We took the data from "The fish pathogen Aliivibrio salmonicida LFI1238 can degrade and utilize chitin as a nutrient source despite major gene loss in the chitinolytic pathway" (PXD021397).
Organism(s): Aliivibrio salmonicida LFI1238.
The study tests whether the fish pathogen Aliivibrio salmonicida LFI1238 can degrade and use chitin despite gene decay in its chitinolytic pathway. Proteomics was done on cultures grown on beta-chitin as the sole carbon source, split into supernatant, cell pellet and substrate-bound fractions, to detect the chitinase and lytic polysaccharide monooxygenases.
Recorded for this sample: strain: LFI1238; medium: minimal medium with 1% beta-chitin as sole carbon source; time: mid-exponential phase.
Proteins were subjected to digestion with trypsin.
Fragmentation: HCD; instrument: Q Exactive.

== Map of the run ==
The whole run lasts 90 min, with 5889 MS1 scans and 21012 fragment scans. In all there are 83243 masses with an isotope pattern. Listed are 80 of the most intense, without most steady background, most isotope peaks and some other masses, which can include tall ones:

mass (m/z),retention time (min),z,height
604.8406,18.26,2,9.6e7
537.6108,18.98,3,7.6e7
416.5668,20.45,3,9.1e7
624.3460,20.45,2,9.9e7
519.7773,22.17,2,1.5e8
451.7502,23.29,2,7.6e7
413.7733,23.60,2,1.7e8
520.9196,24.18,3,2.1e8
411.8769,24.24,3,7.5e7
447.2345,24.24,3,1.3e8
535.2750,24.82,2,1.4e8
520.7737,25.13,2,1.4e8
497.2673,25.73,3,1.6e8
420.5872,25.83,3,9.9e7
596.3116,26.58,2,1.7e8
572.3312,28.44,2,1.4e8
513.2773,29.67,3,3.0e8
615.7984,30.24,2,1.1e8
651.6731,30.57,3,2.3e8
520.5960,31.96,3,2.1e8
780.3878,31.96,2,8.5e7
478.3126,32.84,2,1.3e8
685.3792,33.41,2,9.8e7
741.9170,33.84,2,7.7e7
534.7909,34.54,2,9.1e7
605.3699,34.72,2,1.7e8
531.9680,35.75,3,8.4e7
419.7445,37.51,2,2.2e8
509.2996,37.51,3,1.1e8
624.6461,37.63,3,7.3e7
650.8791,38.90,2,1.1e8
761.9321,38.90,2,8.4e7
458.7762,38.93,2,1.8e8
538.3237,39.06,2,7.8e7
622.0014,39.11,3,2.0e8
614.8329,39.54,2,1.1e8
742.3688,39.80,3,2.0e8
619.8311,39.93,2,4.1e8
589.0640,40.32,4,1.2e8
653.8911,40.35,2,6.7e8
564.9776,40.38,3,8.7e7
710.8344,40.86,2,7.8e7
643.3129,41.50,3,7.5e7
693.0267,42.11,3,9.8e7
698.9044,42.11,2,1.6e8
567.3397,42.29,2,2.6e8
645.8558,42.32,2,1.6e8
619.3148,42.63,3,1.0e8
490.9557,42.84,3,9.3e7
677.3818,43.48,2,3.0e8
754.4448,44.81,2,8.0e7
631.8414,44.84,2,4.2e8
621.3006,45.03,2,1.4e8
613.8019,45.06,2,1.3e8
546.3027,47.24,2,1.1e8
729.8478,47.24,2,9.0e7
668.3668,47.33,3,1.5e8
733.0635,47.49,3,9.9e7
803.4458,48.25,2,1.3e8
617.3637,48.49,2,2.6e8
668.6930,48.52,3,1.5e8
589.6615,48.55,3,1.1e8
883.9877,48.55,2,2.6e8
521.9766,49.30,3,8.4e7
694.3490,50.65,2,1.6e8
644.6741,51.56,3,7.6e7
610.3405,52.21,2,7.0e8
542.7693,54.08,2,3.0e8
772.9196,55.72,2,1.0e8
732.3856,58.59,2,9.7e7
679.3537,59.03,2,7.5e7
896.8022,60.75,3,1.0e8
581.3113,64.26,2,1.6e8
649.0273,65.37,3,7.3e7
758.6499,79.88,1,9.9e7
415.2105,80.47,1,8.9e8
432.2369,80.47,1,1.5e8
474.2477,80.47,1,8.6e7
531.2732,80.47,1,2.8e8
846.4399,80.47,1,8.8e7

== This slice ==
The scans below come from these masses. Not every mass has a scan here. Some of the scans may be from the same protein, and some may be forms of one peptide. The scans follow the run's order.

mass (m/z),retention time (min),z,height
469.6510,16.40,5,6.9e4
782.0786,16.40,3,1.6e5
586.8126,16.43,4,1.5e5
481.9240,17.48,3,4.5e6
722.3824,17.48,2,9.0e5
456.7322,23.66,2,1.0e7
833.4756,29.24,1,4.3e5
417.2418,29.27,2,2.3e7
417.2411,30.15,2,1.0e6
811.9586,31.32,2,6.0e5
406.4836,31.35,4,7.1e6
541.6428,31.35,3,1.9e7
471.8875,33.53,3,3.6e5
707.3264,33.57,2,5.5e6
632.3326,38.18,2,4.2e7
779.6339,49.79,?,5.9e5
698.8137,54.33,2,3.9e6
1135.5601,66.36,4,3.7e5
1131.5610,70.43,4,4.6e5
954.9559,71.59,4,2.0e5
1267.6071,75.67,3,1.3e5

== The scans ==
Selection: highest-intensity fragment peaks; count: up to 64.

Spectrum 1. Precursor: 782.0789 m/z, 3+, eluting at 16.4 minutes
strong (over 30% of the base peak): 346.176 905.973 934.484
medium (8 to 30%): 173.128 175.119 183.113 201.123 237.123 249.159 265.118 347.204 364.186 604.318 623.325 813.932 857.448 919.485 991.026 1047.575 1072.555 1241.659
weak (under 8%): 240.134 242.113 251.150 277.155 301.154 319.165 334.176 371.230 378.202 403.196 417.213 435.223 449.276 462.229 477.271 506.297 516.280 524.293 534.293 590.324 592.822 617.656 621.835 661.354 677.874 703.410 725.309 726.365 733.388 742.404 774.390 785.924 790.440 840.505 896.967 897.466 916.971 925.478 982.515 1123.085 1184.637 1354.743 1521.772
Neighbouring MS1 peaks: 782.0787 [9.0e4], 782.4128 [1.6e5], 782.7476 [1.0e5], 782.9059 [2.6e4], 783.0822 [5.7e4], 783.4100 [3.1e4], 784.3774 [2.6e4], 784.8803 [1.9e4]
First choice: VTYLGPSGSQIGHKESIKDTAR
Conf.: 99%
Competing matches: none
Peaks accounted for: 175.12 is y1, 347.20 is y3, 462.23 is y4, 590.32 is y5, 703.41 is y6, 790.44 is y7, 919.49 is y8, 1047.58 is y9, 524.29 is y9²⁺, 1184.64 is y10, 592.82 is y10²⁺, 1241.66 is y11, 1354.74 is y12, 677.87 is y12²⁺, 813.93 is y15²⁺, 857.45 is y16²⁺, 905.97 is y17²⁺, 934.48 is y18²⁺, 991.03 is y19²⁺, 1072.56 is y20²⁺, 1123.09 is y21²⁺, 201.12 is b2, 364.19 is b3, 477.27 is b4, 534.29 is b5, 733.39 is y13-NH3²⁺, 896.97 is y17-H2O²⁺, 897.47 is y17-NH3²⁺, 925.48 is y18-H2O²⁺, 982.52 is y19-NH3²⁺, 183.11 is b2-H2O, 346.18 is b3-H2O, 516.28 is b5-H2O, 173.13 is a2, 449.28 is a4, 506.30 is a5, 237.12 is internal TY-CO, 242.11 is internal GPS, 249.16 is internal YL-CO, 265.12 is internal TY, 277.16 is internal YL, 334.18 is internal YLG, 378.20 is internal TYL, 435.22 is internal TYLG

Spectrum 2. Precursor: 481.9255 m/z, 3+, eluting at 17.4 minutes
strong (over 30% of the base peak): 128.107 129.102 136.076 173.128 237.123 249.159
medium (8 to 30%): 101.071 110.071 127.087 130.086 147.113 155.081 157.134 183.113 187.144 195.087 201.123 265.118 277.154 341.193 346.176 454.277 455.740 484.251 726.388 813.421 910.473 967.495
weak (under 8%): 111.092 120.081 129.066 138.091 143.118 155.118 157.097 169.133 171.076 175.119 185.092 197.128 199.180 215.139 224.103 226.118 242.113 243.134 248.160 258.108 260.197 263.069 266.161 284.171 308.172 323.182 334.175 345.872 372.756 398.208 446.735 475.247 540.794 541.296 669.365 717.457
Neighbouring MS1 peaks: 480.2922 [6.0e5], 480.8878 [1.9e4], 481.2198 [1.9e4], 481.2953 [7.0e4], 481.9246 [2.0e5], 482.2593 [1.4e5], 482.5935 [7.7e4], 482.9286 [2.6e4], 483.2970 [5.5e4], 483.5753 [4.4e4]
Relative to scan 1, the neutral mass is about 900.46 Da lighter. The peaks in common include scan 1's b2. Moved by the same mass, divided by the ion's charge: that scan's y9 to 147.11 (y1 here), y10 to 284.17 (y2 here), y11 to 341.19 (y3 here), y12 to 454.28 (y4 here), y17²⁺ to 455.74 (y9²⁺ here).
First choice: VTYLGPSGSQIGHK
Conf.: 99%
Competing matches: none
Peaks accounted for: 147.11 is y1, 284.17 is y2, 341.19 is y3, 454.28 is y4, 669.37 is y6, 726.39 is y7, 813.42 is y8, 910.47 is y9, 455.74 is y9²⁺, 967.50 is y10, 484.25 is y10²⁺, 540.79 is y11²⁺, 201.12 is b2, 129.10 is y1-H2O, 130.09 is y1-NH3, 266.16 is y2-H2O, 323.18 is y3-H2O, 398.21 is y8-H2O²⁺, 446.74 is y9-H2O²⁺, 475.25 is y10-H2O²⁺, 183.11 is b2-H2O, 346.18 is b3-H2O, 173.13 is a2, 127.09 is internal GP-CO, 155.08 is internal GP, 157.10 is internal PS-CO, 185.09 is internal PS, 195.09 is internal GH, 224.10 is internal GPS-H2O, 237.12 is internal TY-CO, 242.11 is internal GPS, 249.16 is internal YL-CO, 265.12 is internal TY, 277.15 is internal YL, 308.17 is internal IGH, 334.18 is internal YLG, 101.07 is immonium Q, 110.07 is immonium H, 136.08 is immonium Y, 541.30 is y11²⁺ 13C

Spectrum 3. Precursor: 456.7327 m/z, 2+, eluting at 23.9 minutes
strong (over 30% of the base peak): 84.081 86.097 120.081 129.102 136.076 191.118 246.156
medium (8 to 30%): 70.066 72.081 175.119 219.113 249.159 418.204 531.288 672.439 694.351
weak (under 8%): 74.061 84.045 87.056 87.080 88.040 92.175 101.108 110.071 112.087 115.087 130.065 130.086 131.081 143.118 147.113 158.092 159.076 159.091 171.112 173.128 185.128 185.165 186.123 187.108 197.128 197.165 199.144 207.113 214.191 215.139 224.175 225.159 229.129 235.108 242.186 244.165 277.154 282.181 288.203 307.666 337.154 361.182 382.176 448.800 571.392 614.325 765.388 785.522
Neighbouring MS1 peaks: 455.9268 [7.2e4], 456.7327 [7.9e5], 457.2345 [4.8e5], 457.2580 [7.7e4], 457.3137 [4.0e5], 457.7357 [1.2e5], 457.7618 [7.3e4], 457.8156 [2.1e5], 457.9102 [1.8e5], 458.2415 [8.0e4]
First choice: FAYLGDAR
Conf.: 99%
Competing matches: none
Peaks accounted for: 175.12 is y1, 246.16 is y2, 361.18 is y3, 418.20 is y4, 531.29 is y5, 694.35 is y6, 765.39 is y7, 219.11 is b2, 382.18 is b3, 158.09 is y1-NH3, 229.13 is y2-NH3, 191.12 is a2, 143.12 is internal LG-CO, 171.11 is internal LG, 207.11 is internal AY-CO, 235.11 is internal AY, 249.16 is internal YL-CO, 277.15 is internal YL, 86.10 is immonium L/I, 88.04 is immonium D, 112.09 is immonium R-NH3, 120.08 is immonium F, 136.08 is immonium Y

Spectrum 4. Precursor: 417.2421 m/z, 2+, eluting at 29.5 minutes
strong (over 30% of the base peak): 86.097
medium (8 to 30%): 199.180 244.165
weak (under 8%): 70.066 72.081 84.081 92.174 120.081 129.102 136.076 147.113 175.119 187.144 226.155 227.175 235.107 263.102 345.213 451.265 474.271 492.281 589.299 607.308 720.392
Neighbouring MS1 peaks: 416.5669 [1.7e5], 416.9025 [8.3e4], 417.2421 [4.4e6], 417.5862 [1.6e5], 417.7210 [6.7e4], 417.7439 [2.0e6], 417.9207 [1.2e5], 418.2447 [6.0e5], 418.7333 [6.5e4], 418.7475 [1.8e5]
First choice: LLDFTPK
Conf.: 99%
Competing matches: none
Peaks accounted for: 147.11 is y1, 244.17 is y2, 345.21 is y3, 492.28 is y4, 607.31 is y5, 720.39 is y6, 227.18 is b2, 129.10 is y1-H2O, 226.16 is y2-H2O, 474.27 is y4-H2O, 589.30 is y5-H2O, 199.18 is a2, 235.11 is internal DF-CO, 263.10 is internal DF, 70.07 is immonium P, 84.08 is immonium K-NH3, 86.10 is immonium L/I, 120.08 is immonium F

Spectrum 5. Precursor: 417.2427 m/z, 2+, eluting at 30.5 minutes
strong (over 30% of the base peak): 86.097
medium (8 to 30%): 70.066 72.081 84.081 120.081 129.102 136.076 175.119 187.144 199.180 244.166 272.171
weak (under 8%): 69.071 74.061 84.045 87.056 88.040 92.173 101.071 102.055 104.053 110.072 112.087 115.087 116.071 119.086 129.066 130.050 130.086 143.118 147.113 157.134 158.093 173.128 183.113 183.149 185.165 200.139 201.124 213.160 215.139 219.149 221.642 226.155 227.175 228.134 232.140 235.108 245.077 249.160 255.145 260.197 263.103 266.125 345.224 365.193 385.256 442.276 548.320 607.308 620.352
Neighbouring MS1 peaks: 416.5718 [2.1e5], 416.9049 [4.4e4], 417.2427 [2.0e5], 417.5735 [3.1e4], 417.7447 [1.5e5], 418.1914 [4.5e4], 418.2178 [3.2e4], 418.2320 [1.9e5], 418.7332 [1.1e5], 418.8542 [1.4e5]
Same precursor as scan 4. Recurring here: that scan's b2, y1, y2 and y5.
First choice: LLDFTPK
Conf.: 90%
Competing matches: none
Peaks accounted for: 147.11 is y1, 244.17 is y2, 607.31 is y5, 227.18 is b2, 129.10 is y1-H2O, 130.09 is y1-NH3, 226.16 is y2-H2O, 199.18 is a2, 235.11 is internal DF-CO, 263.10 is internal DF, 70.07 is immonium P, 74.06 is immonium T, 84.08 is immonium K-NH3, 86.10 is immonium L/I, 88.04 is immonium D, 120.08 is immonium F

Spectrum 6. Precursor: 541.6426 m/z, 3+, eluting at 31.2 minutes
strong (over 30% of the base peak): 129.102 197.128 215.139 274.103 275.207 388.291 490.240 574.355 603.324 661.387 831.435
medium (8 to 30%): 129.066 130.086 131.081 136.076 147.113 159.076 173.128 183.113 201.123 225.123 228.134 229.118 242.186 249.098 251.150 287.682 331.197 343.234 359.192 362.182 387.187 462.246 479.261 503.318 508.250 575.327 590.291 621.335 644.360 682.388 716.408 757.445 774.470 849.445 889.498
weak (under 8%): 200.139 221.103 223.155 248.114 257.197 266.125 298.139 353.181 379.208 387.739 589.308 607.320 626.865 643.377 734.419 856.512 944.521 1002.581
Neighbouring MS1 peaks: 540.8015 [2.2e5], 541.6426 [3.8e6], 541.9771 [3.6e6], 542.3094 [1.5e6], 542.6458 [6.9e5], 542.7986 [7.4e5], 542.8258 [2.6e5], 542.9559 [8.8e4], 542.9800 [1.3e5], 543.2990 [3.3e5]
First choice: EIQHLLDLSADLKK
Conf.: 99%
Competing matches: none
Peaks accounted for: 147.11 is y1, 275.21 is y2, 388.29 is y3, 503.32 is y4, 574.36 is y5, 287.68 is y5²⁺, 661.39 is y6, 331.20 is y6²⁺, 774.47 is y7, 387.74 is y7²⁺, 889.50 is y8, 1002.58 is y9, 626.87 is y11²⁺, 508.25 is b4, 621.34 is b5, 734.42 is b6, 849.45 is b7, 129.10 is y1-H2O, 130.09 is y1-NH3, 257.20 is y2-H2O, 643.38 is y6-H2O, 644.36 is y6-NH3, 757.45 is y7-NH3, 682.39 is y12-NH3²⁺, 225.12 is b2-H2O, 353.18 is b3-H2O, 490.24 is b4-H2O, 603.32 is b5-H2O, 716.41 is b6-H2O, 831.44 is b7-H2O, 944.52 is b8-H2O, 215.14 is a2, 131.08 is internal SA-CO, 159.08 is internal SA, 173.13 is internal LS-CO, 183.11 is internal LS-H2O, 201.12 is internal LS, 223.16 is internal HL-CO, 229.12 is internal LD, 242.19 is internal LK, 251.15 is internal HL, 266.13 is internal QH, 274.10 is internal SAD, 379.21 is internal IQH, 387.19 is internal DLSA, 479.26 is internal HLLD

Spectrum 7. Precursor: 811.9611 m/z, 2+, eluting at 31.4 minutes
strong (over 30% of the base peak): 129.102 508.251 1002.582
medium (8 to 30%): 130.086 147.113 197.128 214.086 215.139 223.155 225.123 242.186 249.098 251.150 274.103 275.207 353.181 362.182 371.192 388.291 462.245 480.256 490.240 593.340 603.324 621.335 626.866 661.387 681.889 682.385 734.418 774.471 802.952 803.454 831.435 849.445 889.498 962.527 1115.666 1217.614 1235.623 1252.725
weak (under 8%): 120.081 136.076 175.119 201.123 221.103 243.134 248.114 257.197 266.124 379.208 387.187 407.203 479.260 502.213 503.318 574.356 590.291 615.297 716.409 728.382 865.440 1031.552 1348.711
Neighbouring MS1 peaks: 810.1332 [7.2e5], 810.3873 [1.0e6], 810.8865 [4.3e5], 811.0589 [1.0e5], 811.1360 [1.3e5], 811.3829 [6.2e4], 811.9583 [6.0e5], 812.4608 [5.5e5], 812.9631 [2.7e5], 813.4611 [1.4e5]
The same neutral mass as scan 6, in a different charge state and at about the same time. Recurring here: that scan's y3, y4, y5, y6, y7, y8, y9 and y11²⁺.
First choice: EIQHLLDLSADLKK
Conf.: 99%
Competing matches: none
Peaks accounted for: 147.11 is y1, 275.21 is y2, 388.29 is y3, 503.32 is y4, 574.36 is y5, 661.39 is y6, 774.47 is y7, 889.50 is y8, 1002.58 is y9, 1115.67 is y10, 1252.73 is y11, 626.87 is y11²⁺, 243.13 is b2, 371.19 is b3, 508.25 is b4, 621.34 is b5, 734.42 is b6, 849.45 is b7, 962.53 is b8, 1235.62 is b11, 1348.71 is b12, 129.10 is y1-H2O, 130.09 is y1-NH3, 257.20 is y2-H2O, 681.89 is y12-H2O²⁺, 682.39 is y12-NH3²⁺, 225.12 is b2-H2O, 353.18 is b3-H2O, 490.24 is b4-H2O, 603.32 is b5-H2O, 716.41 is b6-H2O, 831.44 is b7-H2O, 1031.55 is b9-H2O, 1217.61 is b11-H2O, 215.14 is a2, 480.26 is a4, 593.34 is a5, 802.95 is prec-H2O²⁺, 201.12 is internal LS, 223.16 is internal HL-CO, 242.19 is internal LK, 251.15 is internal HL, 266.12 is internal QH, 274.10 is internal SAD, 379.21 is internal IQH, 387.19 is internal DLSA, 479.26 is internal HLLD, 803.45 is prec-H2O²⁺ 13C

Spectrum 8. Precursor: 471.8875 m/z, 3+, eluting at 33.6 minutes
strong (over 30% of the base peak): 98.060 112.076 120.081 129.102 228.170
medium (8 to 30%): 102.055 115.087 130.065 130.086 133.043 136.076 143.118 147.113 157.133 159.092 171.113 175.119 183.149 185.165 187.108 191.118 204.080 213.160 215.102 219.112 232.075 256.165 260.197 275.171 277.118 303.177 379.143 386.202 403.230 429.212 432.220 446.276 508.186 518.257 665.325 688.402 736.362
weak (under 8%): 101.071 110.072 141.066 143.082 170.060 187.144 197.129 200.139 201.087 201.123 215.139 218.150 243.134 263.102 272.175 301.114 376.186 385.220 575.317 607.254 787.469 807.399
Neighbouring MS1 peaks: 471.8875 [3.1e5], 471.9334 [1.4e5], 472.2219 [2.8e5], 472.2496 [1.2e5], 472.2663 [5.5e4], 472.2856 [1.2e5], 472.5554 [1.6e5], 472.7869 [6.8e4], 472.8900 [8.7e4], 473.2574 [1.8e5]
First choice: C(cam)AFEVAAFDQGAK
Conf.: 99%
Competing matches: none
Peaks accounted for: 147.11 is y1, 218.15 is y2, 275.17 is y3, 403.23 is y4, 518.26 is y5, 665.33 is y6, 736.36 is y7, 807.40 is y8, 232.08 is b2, 379.14 is b3, 508.19 is b4, 607.25 is b5, 129.10 is y1-H2O, 130.09 is y1-NH3, 200.14 is y2-H2O, 201.12 is y2-NH3, 385.22 is y4-H2O, 386.20 is y4-NH3, 133.04 is a1, 204.08 is a2, 301.11 is internal DQG, 376.19 is internal FEV, 101.07 is immonium Q, 102.06 is immonium E, 120.08 is immonium F

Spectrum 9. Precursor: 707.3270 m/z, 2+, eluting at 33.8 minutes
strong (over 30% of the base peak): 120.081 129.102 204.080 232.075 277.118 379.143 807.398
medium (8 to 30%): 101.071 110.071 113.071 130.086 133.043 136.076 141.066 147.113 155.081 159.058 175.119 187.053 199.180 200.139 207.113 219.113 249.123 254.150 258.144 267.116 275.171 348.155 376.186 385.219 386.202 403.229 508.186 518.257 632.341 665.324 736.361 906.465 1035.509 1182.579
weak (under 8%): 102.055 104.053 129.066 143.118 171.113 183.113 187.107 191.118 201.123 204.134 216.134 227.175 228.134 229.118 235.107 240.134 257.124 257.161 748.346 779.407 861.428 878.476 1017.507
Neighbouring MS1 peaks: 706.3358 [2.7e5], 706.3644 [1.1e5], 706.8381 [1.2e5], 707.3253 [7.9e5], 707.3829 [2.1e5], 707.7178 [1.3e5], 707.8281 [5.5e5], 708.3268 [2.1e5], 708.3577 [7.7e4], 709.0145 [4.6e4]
Same neutral mass as scan 8, at another charge and at about the same time. Recurring here: that scan's b4, y1, y3, y4, y5, y6, y7 and y8.
First choice: C(cam)AFEVAAFDQGAK
Conf.: 99%
Competing matches: none
Peaks accounted for: 147.11 is y1, 275.17 is y3, 403.23 is y4, 518.26 is y5, 665.32 is y6, 736.36 is y7, 807.40 is y8, 906.47 is y9, 1035.51 is y10, 1182.58 is y11, 232.08 is b2, 379.14 is b3, 508.19 is b4, 129.10 is y1-H2O, 130.09 is y1-NH3, 200.14 is y2-H2O, 201.12 is y2-NH3, 257.16 is y3-H2O, 258.14 is y3-NH3, 385.22 is y4-H2O, 386.20 is y4-NH3, 1017.51 is y10-H2O, 133.04 is a1, 204.08 is a2, 129.07 is internal GA, 143.12 is internal VA-CO, 171.11 is internal VA, 191.12 is internal AF-CO, 219.11 is internal AF, 229.12 is internal EV, 249.12 is internal FE-CO, 257.12 is internal QGA, 277.12 is internal FE, 348.16 is internal AFE, 376.19 is internal FEV, 101.07 is immonium Q, 102.06 is immonium E, 120.08 is immonium F

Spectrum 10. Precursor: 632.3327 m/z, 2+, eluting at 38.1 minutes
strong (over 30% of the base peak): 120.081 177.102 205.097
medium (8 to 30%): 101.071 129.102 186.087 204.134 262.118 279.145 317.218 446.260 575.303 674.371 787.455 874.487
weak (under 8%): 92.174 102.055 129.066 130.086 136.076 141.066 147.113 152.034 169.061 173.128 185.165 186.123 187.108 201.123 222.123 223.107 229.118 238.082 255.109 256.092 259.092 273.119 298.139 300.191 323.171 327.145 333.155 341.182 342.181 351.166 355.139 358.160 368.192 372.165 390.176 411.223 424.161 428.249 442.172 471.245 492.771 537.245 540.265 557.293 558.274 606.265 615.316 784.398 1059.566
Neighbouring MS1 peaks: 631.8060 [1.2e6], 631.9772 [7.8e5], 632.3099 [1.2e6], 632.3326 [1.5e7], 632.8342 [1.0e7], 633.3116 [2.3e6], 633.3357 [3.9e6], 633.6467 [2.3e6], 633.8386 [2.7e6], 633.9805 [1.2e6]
First choice: GFGQSIVEELGK
Conf.: 99%
Competing matches: none
Peaks accounted for: 147.11 is y1, 204.13 is y2, 317.22 is y3, 446.26 is y4, 575.30 is y5, 674.37 is y6, 787.46 is y7, 874.49 is y8, 1059.57 is y10, 205.10 is b2, 262.12 is b3, 390.18 is b4, 129.10 is y1-H2O, 130.09 is y1-NH3, 186.12 is y2-H2O, 187.11 is y2-NH3, 300.19 is y3-NH3, 428.25 is y4-H2O, 557.29 is y5-H2O, 558.27 is y5-NH3, 492.77 is y9-H2O²⁺, 372.17 is b4-H2O, 177.10 is a2, 173.13 is internal SI-CO, 186.09 is internal GQ, 201.12 is internal SI, 229.12 is internal VE, 255.11 is internal GQS-H2O, 259.09 is internal EE, 273.12 is internal GQS, 333.16 is internal FGQ, 358.16 is internal VEE, 471.25 is internal IVEE, 101.07 is immonium Q, 102.06 is immonium E, 120.08 is immonium F

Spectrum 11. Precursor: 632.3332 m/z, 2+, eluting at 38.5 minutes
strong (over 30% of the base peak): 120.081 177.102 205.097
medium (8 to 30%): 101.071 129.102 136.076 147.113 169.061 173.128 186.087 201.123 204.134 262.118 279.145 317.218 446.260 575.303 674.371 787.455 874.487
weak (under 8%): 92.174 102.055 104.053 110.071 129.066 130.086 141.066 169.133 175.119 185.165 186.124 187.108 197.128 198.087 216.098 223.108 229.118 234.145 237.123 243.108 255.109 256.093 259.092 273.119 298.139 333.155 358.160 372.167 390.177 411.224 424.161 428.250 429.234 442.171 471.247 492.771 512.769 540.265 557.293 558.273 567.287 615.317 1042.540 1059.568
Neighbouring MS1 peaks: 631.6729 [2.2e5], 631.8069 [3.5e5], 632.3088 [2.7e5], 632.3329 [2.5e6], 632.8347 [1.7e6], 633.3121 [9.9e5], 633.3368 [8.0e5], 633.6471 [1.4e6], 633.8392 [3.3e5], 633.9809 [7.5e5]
The same precursor as scan 10 and at about the same time. The peaks in common include that scan's y2, y3, y4, y5, y6, y7, y8 and y10.
First choice: GFGQSIVEELGK
Conf.: 99%
Competing matches: none
Peaks accounted for: 147.11 is y1, 204.13 is y2, 317.22 is y3, 446.26 is y4, 575.30 is y5, 674.37 is y6, 787.46 is y7, 874.49 is y8, 1059.57 is y10, 205.10 is b2, 262.12 is b3, 390.18 is b4, 129.10 is y1-H2O, 130.09 is y1-NH3, 186.12 is y2-H2O, 187.11 is y2-NH3, 428.25 is y4-H2O, 429.23 is y4-NH3, 557.29 is y5-H2O, 558.27 is y5-NH3, 492.77 is y9-H2O²⁺, 372.17 is b4-H2O, 177.10 is a2, 173.13 is internal SI-CO, 186.09 is internal GQ, 198.09 is internal QS-H2O, 201.12 is internal SI, 216.10 is internal QS, 229.12 is internal VE, 255.11 is internal GQS-H2O, 259.09 is internal EE, 273.12 is internal GQS, 333.16 is internal FGQ, 358.16 is internal VEE, 471.25 is internal IVEE, 101.07 is immonium Q, 102.06 is immonium E, 120.08 is immonium F

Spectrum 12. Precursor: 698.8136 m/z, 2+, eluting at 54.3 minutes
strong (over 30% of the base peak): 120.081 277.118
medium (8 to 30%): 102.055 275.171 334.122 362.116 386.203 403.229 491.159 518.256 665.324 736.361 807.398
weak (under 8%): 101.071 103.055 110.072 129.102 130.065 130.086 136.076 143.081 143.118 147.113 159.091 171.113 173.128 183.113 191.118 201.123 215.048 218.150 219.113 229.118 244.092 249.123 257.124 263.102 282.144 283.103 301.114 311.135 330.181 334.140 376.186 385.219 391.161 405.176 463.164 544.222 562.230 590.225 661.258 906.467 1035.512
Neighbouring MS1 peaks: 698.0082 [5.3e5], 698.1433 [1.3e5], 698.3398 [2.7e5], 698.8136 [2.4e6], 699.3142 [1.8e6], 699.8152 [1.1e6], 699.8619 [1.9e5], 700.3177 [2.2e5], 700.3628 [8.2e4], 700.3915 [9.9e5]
Relative to scan 9, the neutral mass is about 17.03 Da lighter. Recurring here: scan 9's y3, y4, y5, y6, y7, y8, y9 and y10. Shifted by that mass: scan 9's b2 to 215.05, b3 to 362.12, b4 to 491.16.
First choice: C(pyrocam)AFEVAAFDQGAK
Conf.: 75%
Competing matches: none
Peaks accounted for: 147.11 is y1, 218.15 is y2, 275.17 is y3, 403.23 is y4, 518.26 is y5, 665.32 is y6, 736.36 is y7, 807.40 is y8, 906.47 is y9, 1035.51 is y10, 215.05 is b2, 362.12 is b3, 491.16 is b4, 590.23 is b5, 661.26 is b6, 129.10 is y1-H2O, 130.09 is y1-NH3, 201.12 is y2-NH3, 385.22 is y4-H2O, 386.20 is y4-NH3, 334.12 is a3, 463.16 is a4, 562.23 is a5, 143.08 is internal AA, 143.12 is internal VA-CO, 171.11 is internal VA, 191.12 is internal AF-CO, 219.11 is internal AF, 229.12 is internal EV, 244.09 is internal DQ, 249.12 is internal FE-CO, 257.12 is internal QGA, 263.10 is internal FD, 277.12 is internal FE, 301.11 is internal DQG, 334.14 is internal AFD, 376.19 is internal FEV, 391.16 is internal FDQ, 405.18 is internal AAFD, 101.07 is immonium Q, 102.06 is immonium E, 120.08 is immonium F

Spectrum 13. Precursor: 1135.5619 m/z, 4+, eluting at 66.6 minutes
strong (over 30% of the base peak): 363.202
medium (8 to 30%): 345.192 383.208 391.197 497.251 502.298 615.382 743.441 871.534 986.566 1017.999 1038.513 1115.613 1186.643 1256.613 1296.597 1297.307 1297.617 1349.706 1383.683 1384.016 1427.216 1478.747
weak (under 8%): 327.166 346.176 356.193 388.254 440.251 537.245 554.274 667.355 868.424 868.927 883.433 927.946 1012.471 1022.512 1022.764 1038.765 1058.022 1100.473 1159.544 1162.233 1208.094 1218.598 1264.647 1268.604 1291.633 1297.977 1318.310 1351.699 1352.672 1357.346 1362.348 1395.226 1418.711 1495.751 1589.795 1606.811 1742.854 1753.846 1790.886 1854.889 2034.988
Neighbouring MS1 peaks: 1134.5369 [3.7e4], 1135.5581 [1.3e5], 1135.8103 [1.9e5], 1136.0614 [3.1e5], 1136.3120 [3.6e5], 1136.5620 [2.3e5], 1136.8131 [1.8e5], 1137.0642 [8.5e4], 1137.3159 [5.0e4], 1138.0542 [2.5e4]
First choice: YAGVPVWNGLTDEFHPTQILADFLTM(ox)QEYAEDKQLNQIK
Conf.: 90%
Competing matches: none
Peaks accounted for: 388.25 is y3, 502.30 is y4, 615.38 is y5, 743.44 is y6, 871.53 is y7, 986.57 is y8, 1115.61 is y9, 1186.64 is y10, 1349.71 is y11, 1478.75 is y12, 1606.81 is y13, 1753.85 is y14, 1854.89 is y15, 927.95 is y15²⁺, 1058.02 is y17²⁺, 1427.22 is y24²⁺, 1495.75 is y25²⁺, 1318.31 is y33³⁺, 1383.68 is y35³⁺, 391.20 is b4, 1589.80 is y13-NH3, 868.42 is y14-H2O²⁺, 1790.89 is y15-CH4SO, 1395.23 is y24-CH4SO²⁺, 1418.71 is y24-NH3²⁺, 363.20 is a4, 327.17 is internal PTQ, 356.19 is internal QLN, 383.21 is internal PVW, 440.25 is internal PTQI, 497.25 is internal PVWN, 554.27 is internal PVWNG, 667.36 is internal PVWNGL, 868.93 is y14-H2O²⁺ 13C, 1384.02 is y35³⁺ 13C

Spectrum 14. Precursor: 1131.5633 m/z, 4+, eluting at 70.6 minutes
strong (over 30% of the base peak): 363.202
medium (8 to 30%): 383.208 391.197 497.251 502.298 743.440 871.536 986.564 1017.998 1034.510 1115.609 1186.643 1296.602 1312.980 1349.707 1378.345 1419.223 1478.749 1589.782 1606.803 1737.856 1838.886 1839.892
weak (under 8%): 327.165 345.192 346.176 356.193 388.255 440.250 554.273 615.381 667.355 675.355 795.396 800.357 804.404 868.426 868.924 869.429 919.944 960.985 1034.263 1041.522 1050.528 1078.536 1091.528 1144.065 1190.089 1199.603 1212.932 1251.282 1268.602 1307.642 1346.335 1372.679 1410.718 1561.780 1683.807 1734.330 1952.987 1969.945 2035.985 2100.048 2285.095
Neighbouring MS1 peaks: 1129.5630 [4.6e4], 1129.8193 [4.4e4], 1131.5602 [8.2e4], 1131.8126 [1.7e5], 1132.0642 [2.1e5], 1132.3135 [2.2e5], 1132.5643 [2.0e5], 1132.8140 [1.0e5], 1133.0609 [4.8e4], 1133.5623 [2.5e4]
Compared with scan 13, the neutral mass is about 15.99 Da lighter. Shared peaks include that scan's y6, y7, y8, y9, y10, y11, y12 and y13. Moved by the same mass, divided by the ion's charge: that scan's y14 to 1737.86, y15 to 1838.89, y15²⁺ to 919.94, y24²⁺ to 1419.22, y33³⁺ to 1312.98.
First choice: YAGVPVWNGLTDEFHPTQILADFLTMQEYAEDKQLNQIK
Conf.: 99%
Competing matches: none
Peaks accounted for: 388.26 is y3, 502.30 is y4, 615.38 is y5, 743.44 is y6, 871.54 is y7, 986.56 is y8, 1115.61 is y9, 1186.64 is y10, 1349.71 is y11, 675.36 is y11²⁺, 1478.75 is y12, 1606.80 is y13, 1737.86 is y14, 869.43 is y14²⁺, 1838.89 is y15, 919.94 is y15²⁺, 2285.10 is y19, 1199.60 is y20²⁺, 1419.22 is y24²⁺, 1212.93 is y31³⁺, 1312.98 is y33³⁺, 1378.35 is y35³⁺, 391.20 is b4, 1589.78 is y13-NH3, 795.40 is y13-NH3²⁺, 1041.52 is y17-NH3²⁺, 1410.72 is y24-NH3²⁺, 363.20 is a4, 327.17 is internal PTQ, 356.19 is internal QLN, 383.21 is internal PVW, 440.25 is internal PTQI, 497.25 is internal PVWN, 554.27 is internal PVWNG, 667.36 is internal PVWNGL, 1839.89 is y15 13C

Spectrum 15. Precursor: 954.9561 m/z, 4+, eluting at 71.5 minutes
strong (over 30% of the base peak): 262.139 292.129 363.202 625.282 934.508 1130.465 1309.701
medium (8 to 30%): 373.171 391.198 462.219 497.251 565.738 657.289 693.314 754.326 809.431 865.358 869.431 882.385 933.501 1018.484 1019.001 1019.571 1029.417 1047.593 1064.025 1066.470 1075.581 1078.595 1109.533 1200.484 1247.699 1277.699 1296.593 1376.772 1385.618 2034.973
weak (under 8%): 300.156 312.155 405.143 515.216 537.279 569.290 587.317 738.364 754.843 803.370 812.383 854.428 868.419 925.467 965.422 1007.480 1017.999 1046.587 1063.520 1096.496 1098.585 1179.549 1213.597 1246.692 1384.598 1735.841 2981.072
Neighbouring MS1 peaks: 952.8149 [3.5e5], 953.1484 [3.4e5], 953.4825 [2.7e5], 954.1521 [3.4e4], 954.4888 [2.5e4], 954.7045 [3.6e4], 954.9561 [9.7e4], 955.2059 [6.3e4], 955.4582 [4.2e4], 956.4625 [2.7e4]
First choice: YAGVPVWNGLTDEFHPTQILADFLTM(ox)QEYAEDK picked at isotope +2
Conf.: 75%
Competing matches: YAGVPVWN(deam)GLTDEFHPTQILADFLTM(ox)QEYAEDK picked at isotope +1 (15%)
Deamidation and a 13C precursor both add about 1 Da.
Peaks accounted for (top candidate): 262.14 is y2, 462.22 is y4, 625.28 is y5, 754.33 is y6, 882.39 is y7, 1029.42 is y8, 515.22 is y8²⁺, 1130.47 is y9, 565.74 is y9²⁺, 292.13 is b3, 391.20 is b4, 587.32 is b6, 1063.52 is b19²⁺, 373.17 is y3-H2O, 865.36 is y7-NH3, 965.42 is y8-CH4SO, 1066.47 is y9-CH4SO, 1179.55 is y10-CH4SO, 1007.48 is y17-H2O²⁺, 869.43 is b8-H2O, 363.20 is a4, 300.16 is internal LAD, 405.14 is internal M(ox)QE, 497.25 is internal PVWN, 1064.03 is b19²⁺ 13C

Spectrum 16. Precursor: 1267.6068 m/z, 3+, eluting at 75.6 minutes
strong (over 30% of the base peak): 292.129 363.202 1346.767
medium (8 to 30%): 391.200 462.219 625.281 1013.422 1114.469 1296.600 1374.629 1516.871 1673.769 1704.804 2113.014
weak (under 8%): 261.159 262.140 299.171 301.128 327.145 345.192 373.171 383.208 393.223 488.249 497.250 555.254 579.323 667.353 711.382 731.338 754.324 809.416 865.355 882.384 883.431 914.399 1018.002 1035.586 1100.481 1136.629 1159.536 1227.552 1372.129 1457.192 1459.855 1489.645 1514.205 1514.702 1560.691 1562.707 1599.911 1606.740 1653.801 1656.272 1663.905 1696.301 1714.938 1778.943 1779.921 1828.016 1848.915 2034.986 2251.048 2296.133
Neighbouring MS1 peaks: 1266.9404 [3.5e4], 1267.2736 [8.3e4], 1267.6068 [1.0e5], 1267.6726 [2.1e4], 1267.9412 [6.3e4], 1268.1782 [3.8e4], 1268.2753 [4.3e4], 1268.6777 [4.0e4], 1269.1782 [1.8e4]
First choice: YAGVPVWNGLTDEFHPTQILADFLTMQEYAEDK picked at isotope +2
Conf.: 99%
Competing matches: none
Peaks accounted for: 262.14 is y2, 462.22 is y4, 625.28 is y5, 754.32 is y6, 882.38 is y7, 1013.42 is y8, 1114.47 is y9, 1227.55 is y10, 1374.63 is y11, 1489.65 is y12, 1560.69 is y13, 1673.77 is y14, 2113.01 is y18, 1606.74 is y27²⁺, 1656.27 is y28²⁺, 292.13 is b3, 391.20 is b4, 488.25 is b5, 1704.80 is b30²⁺, 373.17 is y3-H2O, 865.36 is y7-NH3, 1696.30 is b30-NH3²⁺, 363.20 is a4, 261.16 is internal FL, 301.13 is internal WN, 383.21 is internal PVW, 497.25 is internal PVWN, 667.35 is internal PVWNGL

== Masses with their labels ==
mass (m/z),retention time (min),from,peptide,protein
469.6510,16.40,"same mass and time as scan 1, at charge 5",VTYLGPSGSQIGHKESIKDTAR,argI
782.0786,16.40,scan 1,VTYLGPSGSQIGHKESIKDTAR,argI
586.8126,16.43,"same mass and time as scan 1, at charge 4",VTYLGPSGSQIGHKESIKDTAR,argI
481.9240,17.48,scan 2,VTYLGPSGSQIGHK,argI
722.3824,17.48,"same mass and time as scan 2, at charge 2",VTYLGPSGSQIGHK,argI
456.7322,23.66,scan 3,FAYLGDAR,argI
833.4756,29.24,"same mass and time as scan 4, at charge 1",LLDFTPK,argI
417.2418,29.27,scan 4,LLDFTPK,argI
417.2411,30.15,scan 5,LLDFTPK,argI
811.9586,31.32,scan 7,EIQHLLDLSADLKK,argI
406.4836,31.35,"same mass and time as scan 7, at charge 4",EIQHLLDLSADLKK,argI
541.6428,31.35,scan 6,EIQHLLDLSADLKK,argI
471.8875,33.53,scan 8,C(cam)AFEVAAFDQGAK,argI
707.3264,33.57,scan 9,C(cam)AFEVAAFDQGAK,argI
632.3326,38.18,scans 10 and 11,GFGQSIVEELGK,argI
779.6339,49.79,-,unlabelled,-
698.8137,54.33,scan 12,C(pyrocam)AFEVAAFDQGAK (uncertain),"argI, if the peptide is right"
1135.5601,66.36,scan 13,YAGVPVWNGLTDEFHPTQILADFLTM(ox)QEYAEDKQLNQIK,argI
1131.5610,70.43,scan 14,YAGVPVWNGLTDEFHPTQILADFLTMQEYAEDKQLNQIK,argI
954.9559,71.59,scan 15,YAGVPVWNGLTDEFHPTQILADFLTM(ox)QEYAEDK picked at isotope +2 (uncertain),argI
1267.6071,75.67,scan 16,YAGVPVWNGLTDEFHPTQILADFLTMQEYAEDK picked at isotope +2,argI

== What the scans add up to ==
- Scans 1, 2, 3, 4, 5, 6, 7, 8, 9, 10, 11, 13, 14, 15 and 16: 9 peptides of Ornithine carbamoyltransferase (argI, B6EMS6). These scans cover residues 13-33, 62-96 and 109-167 of its 334 residues. Scan 12 may belong here too.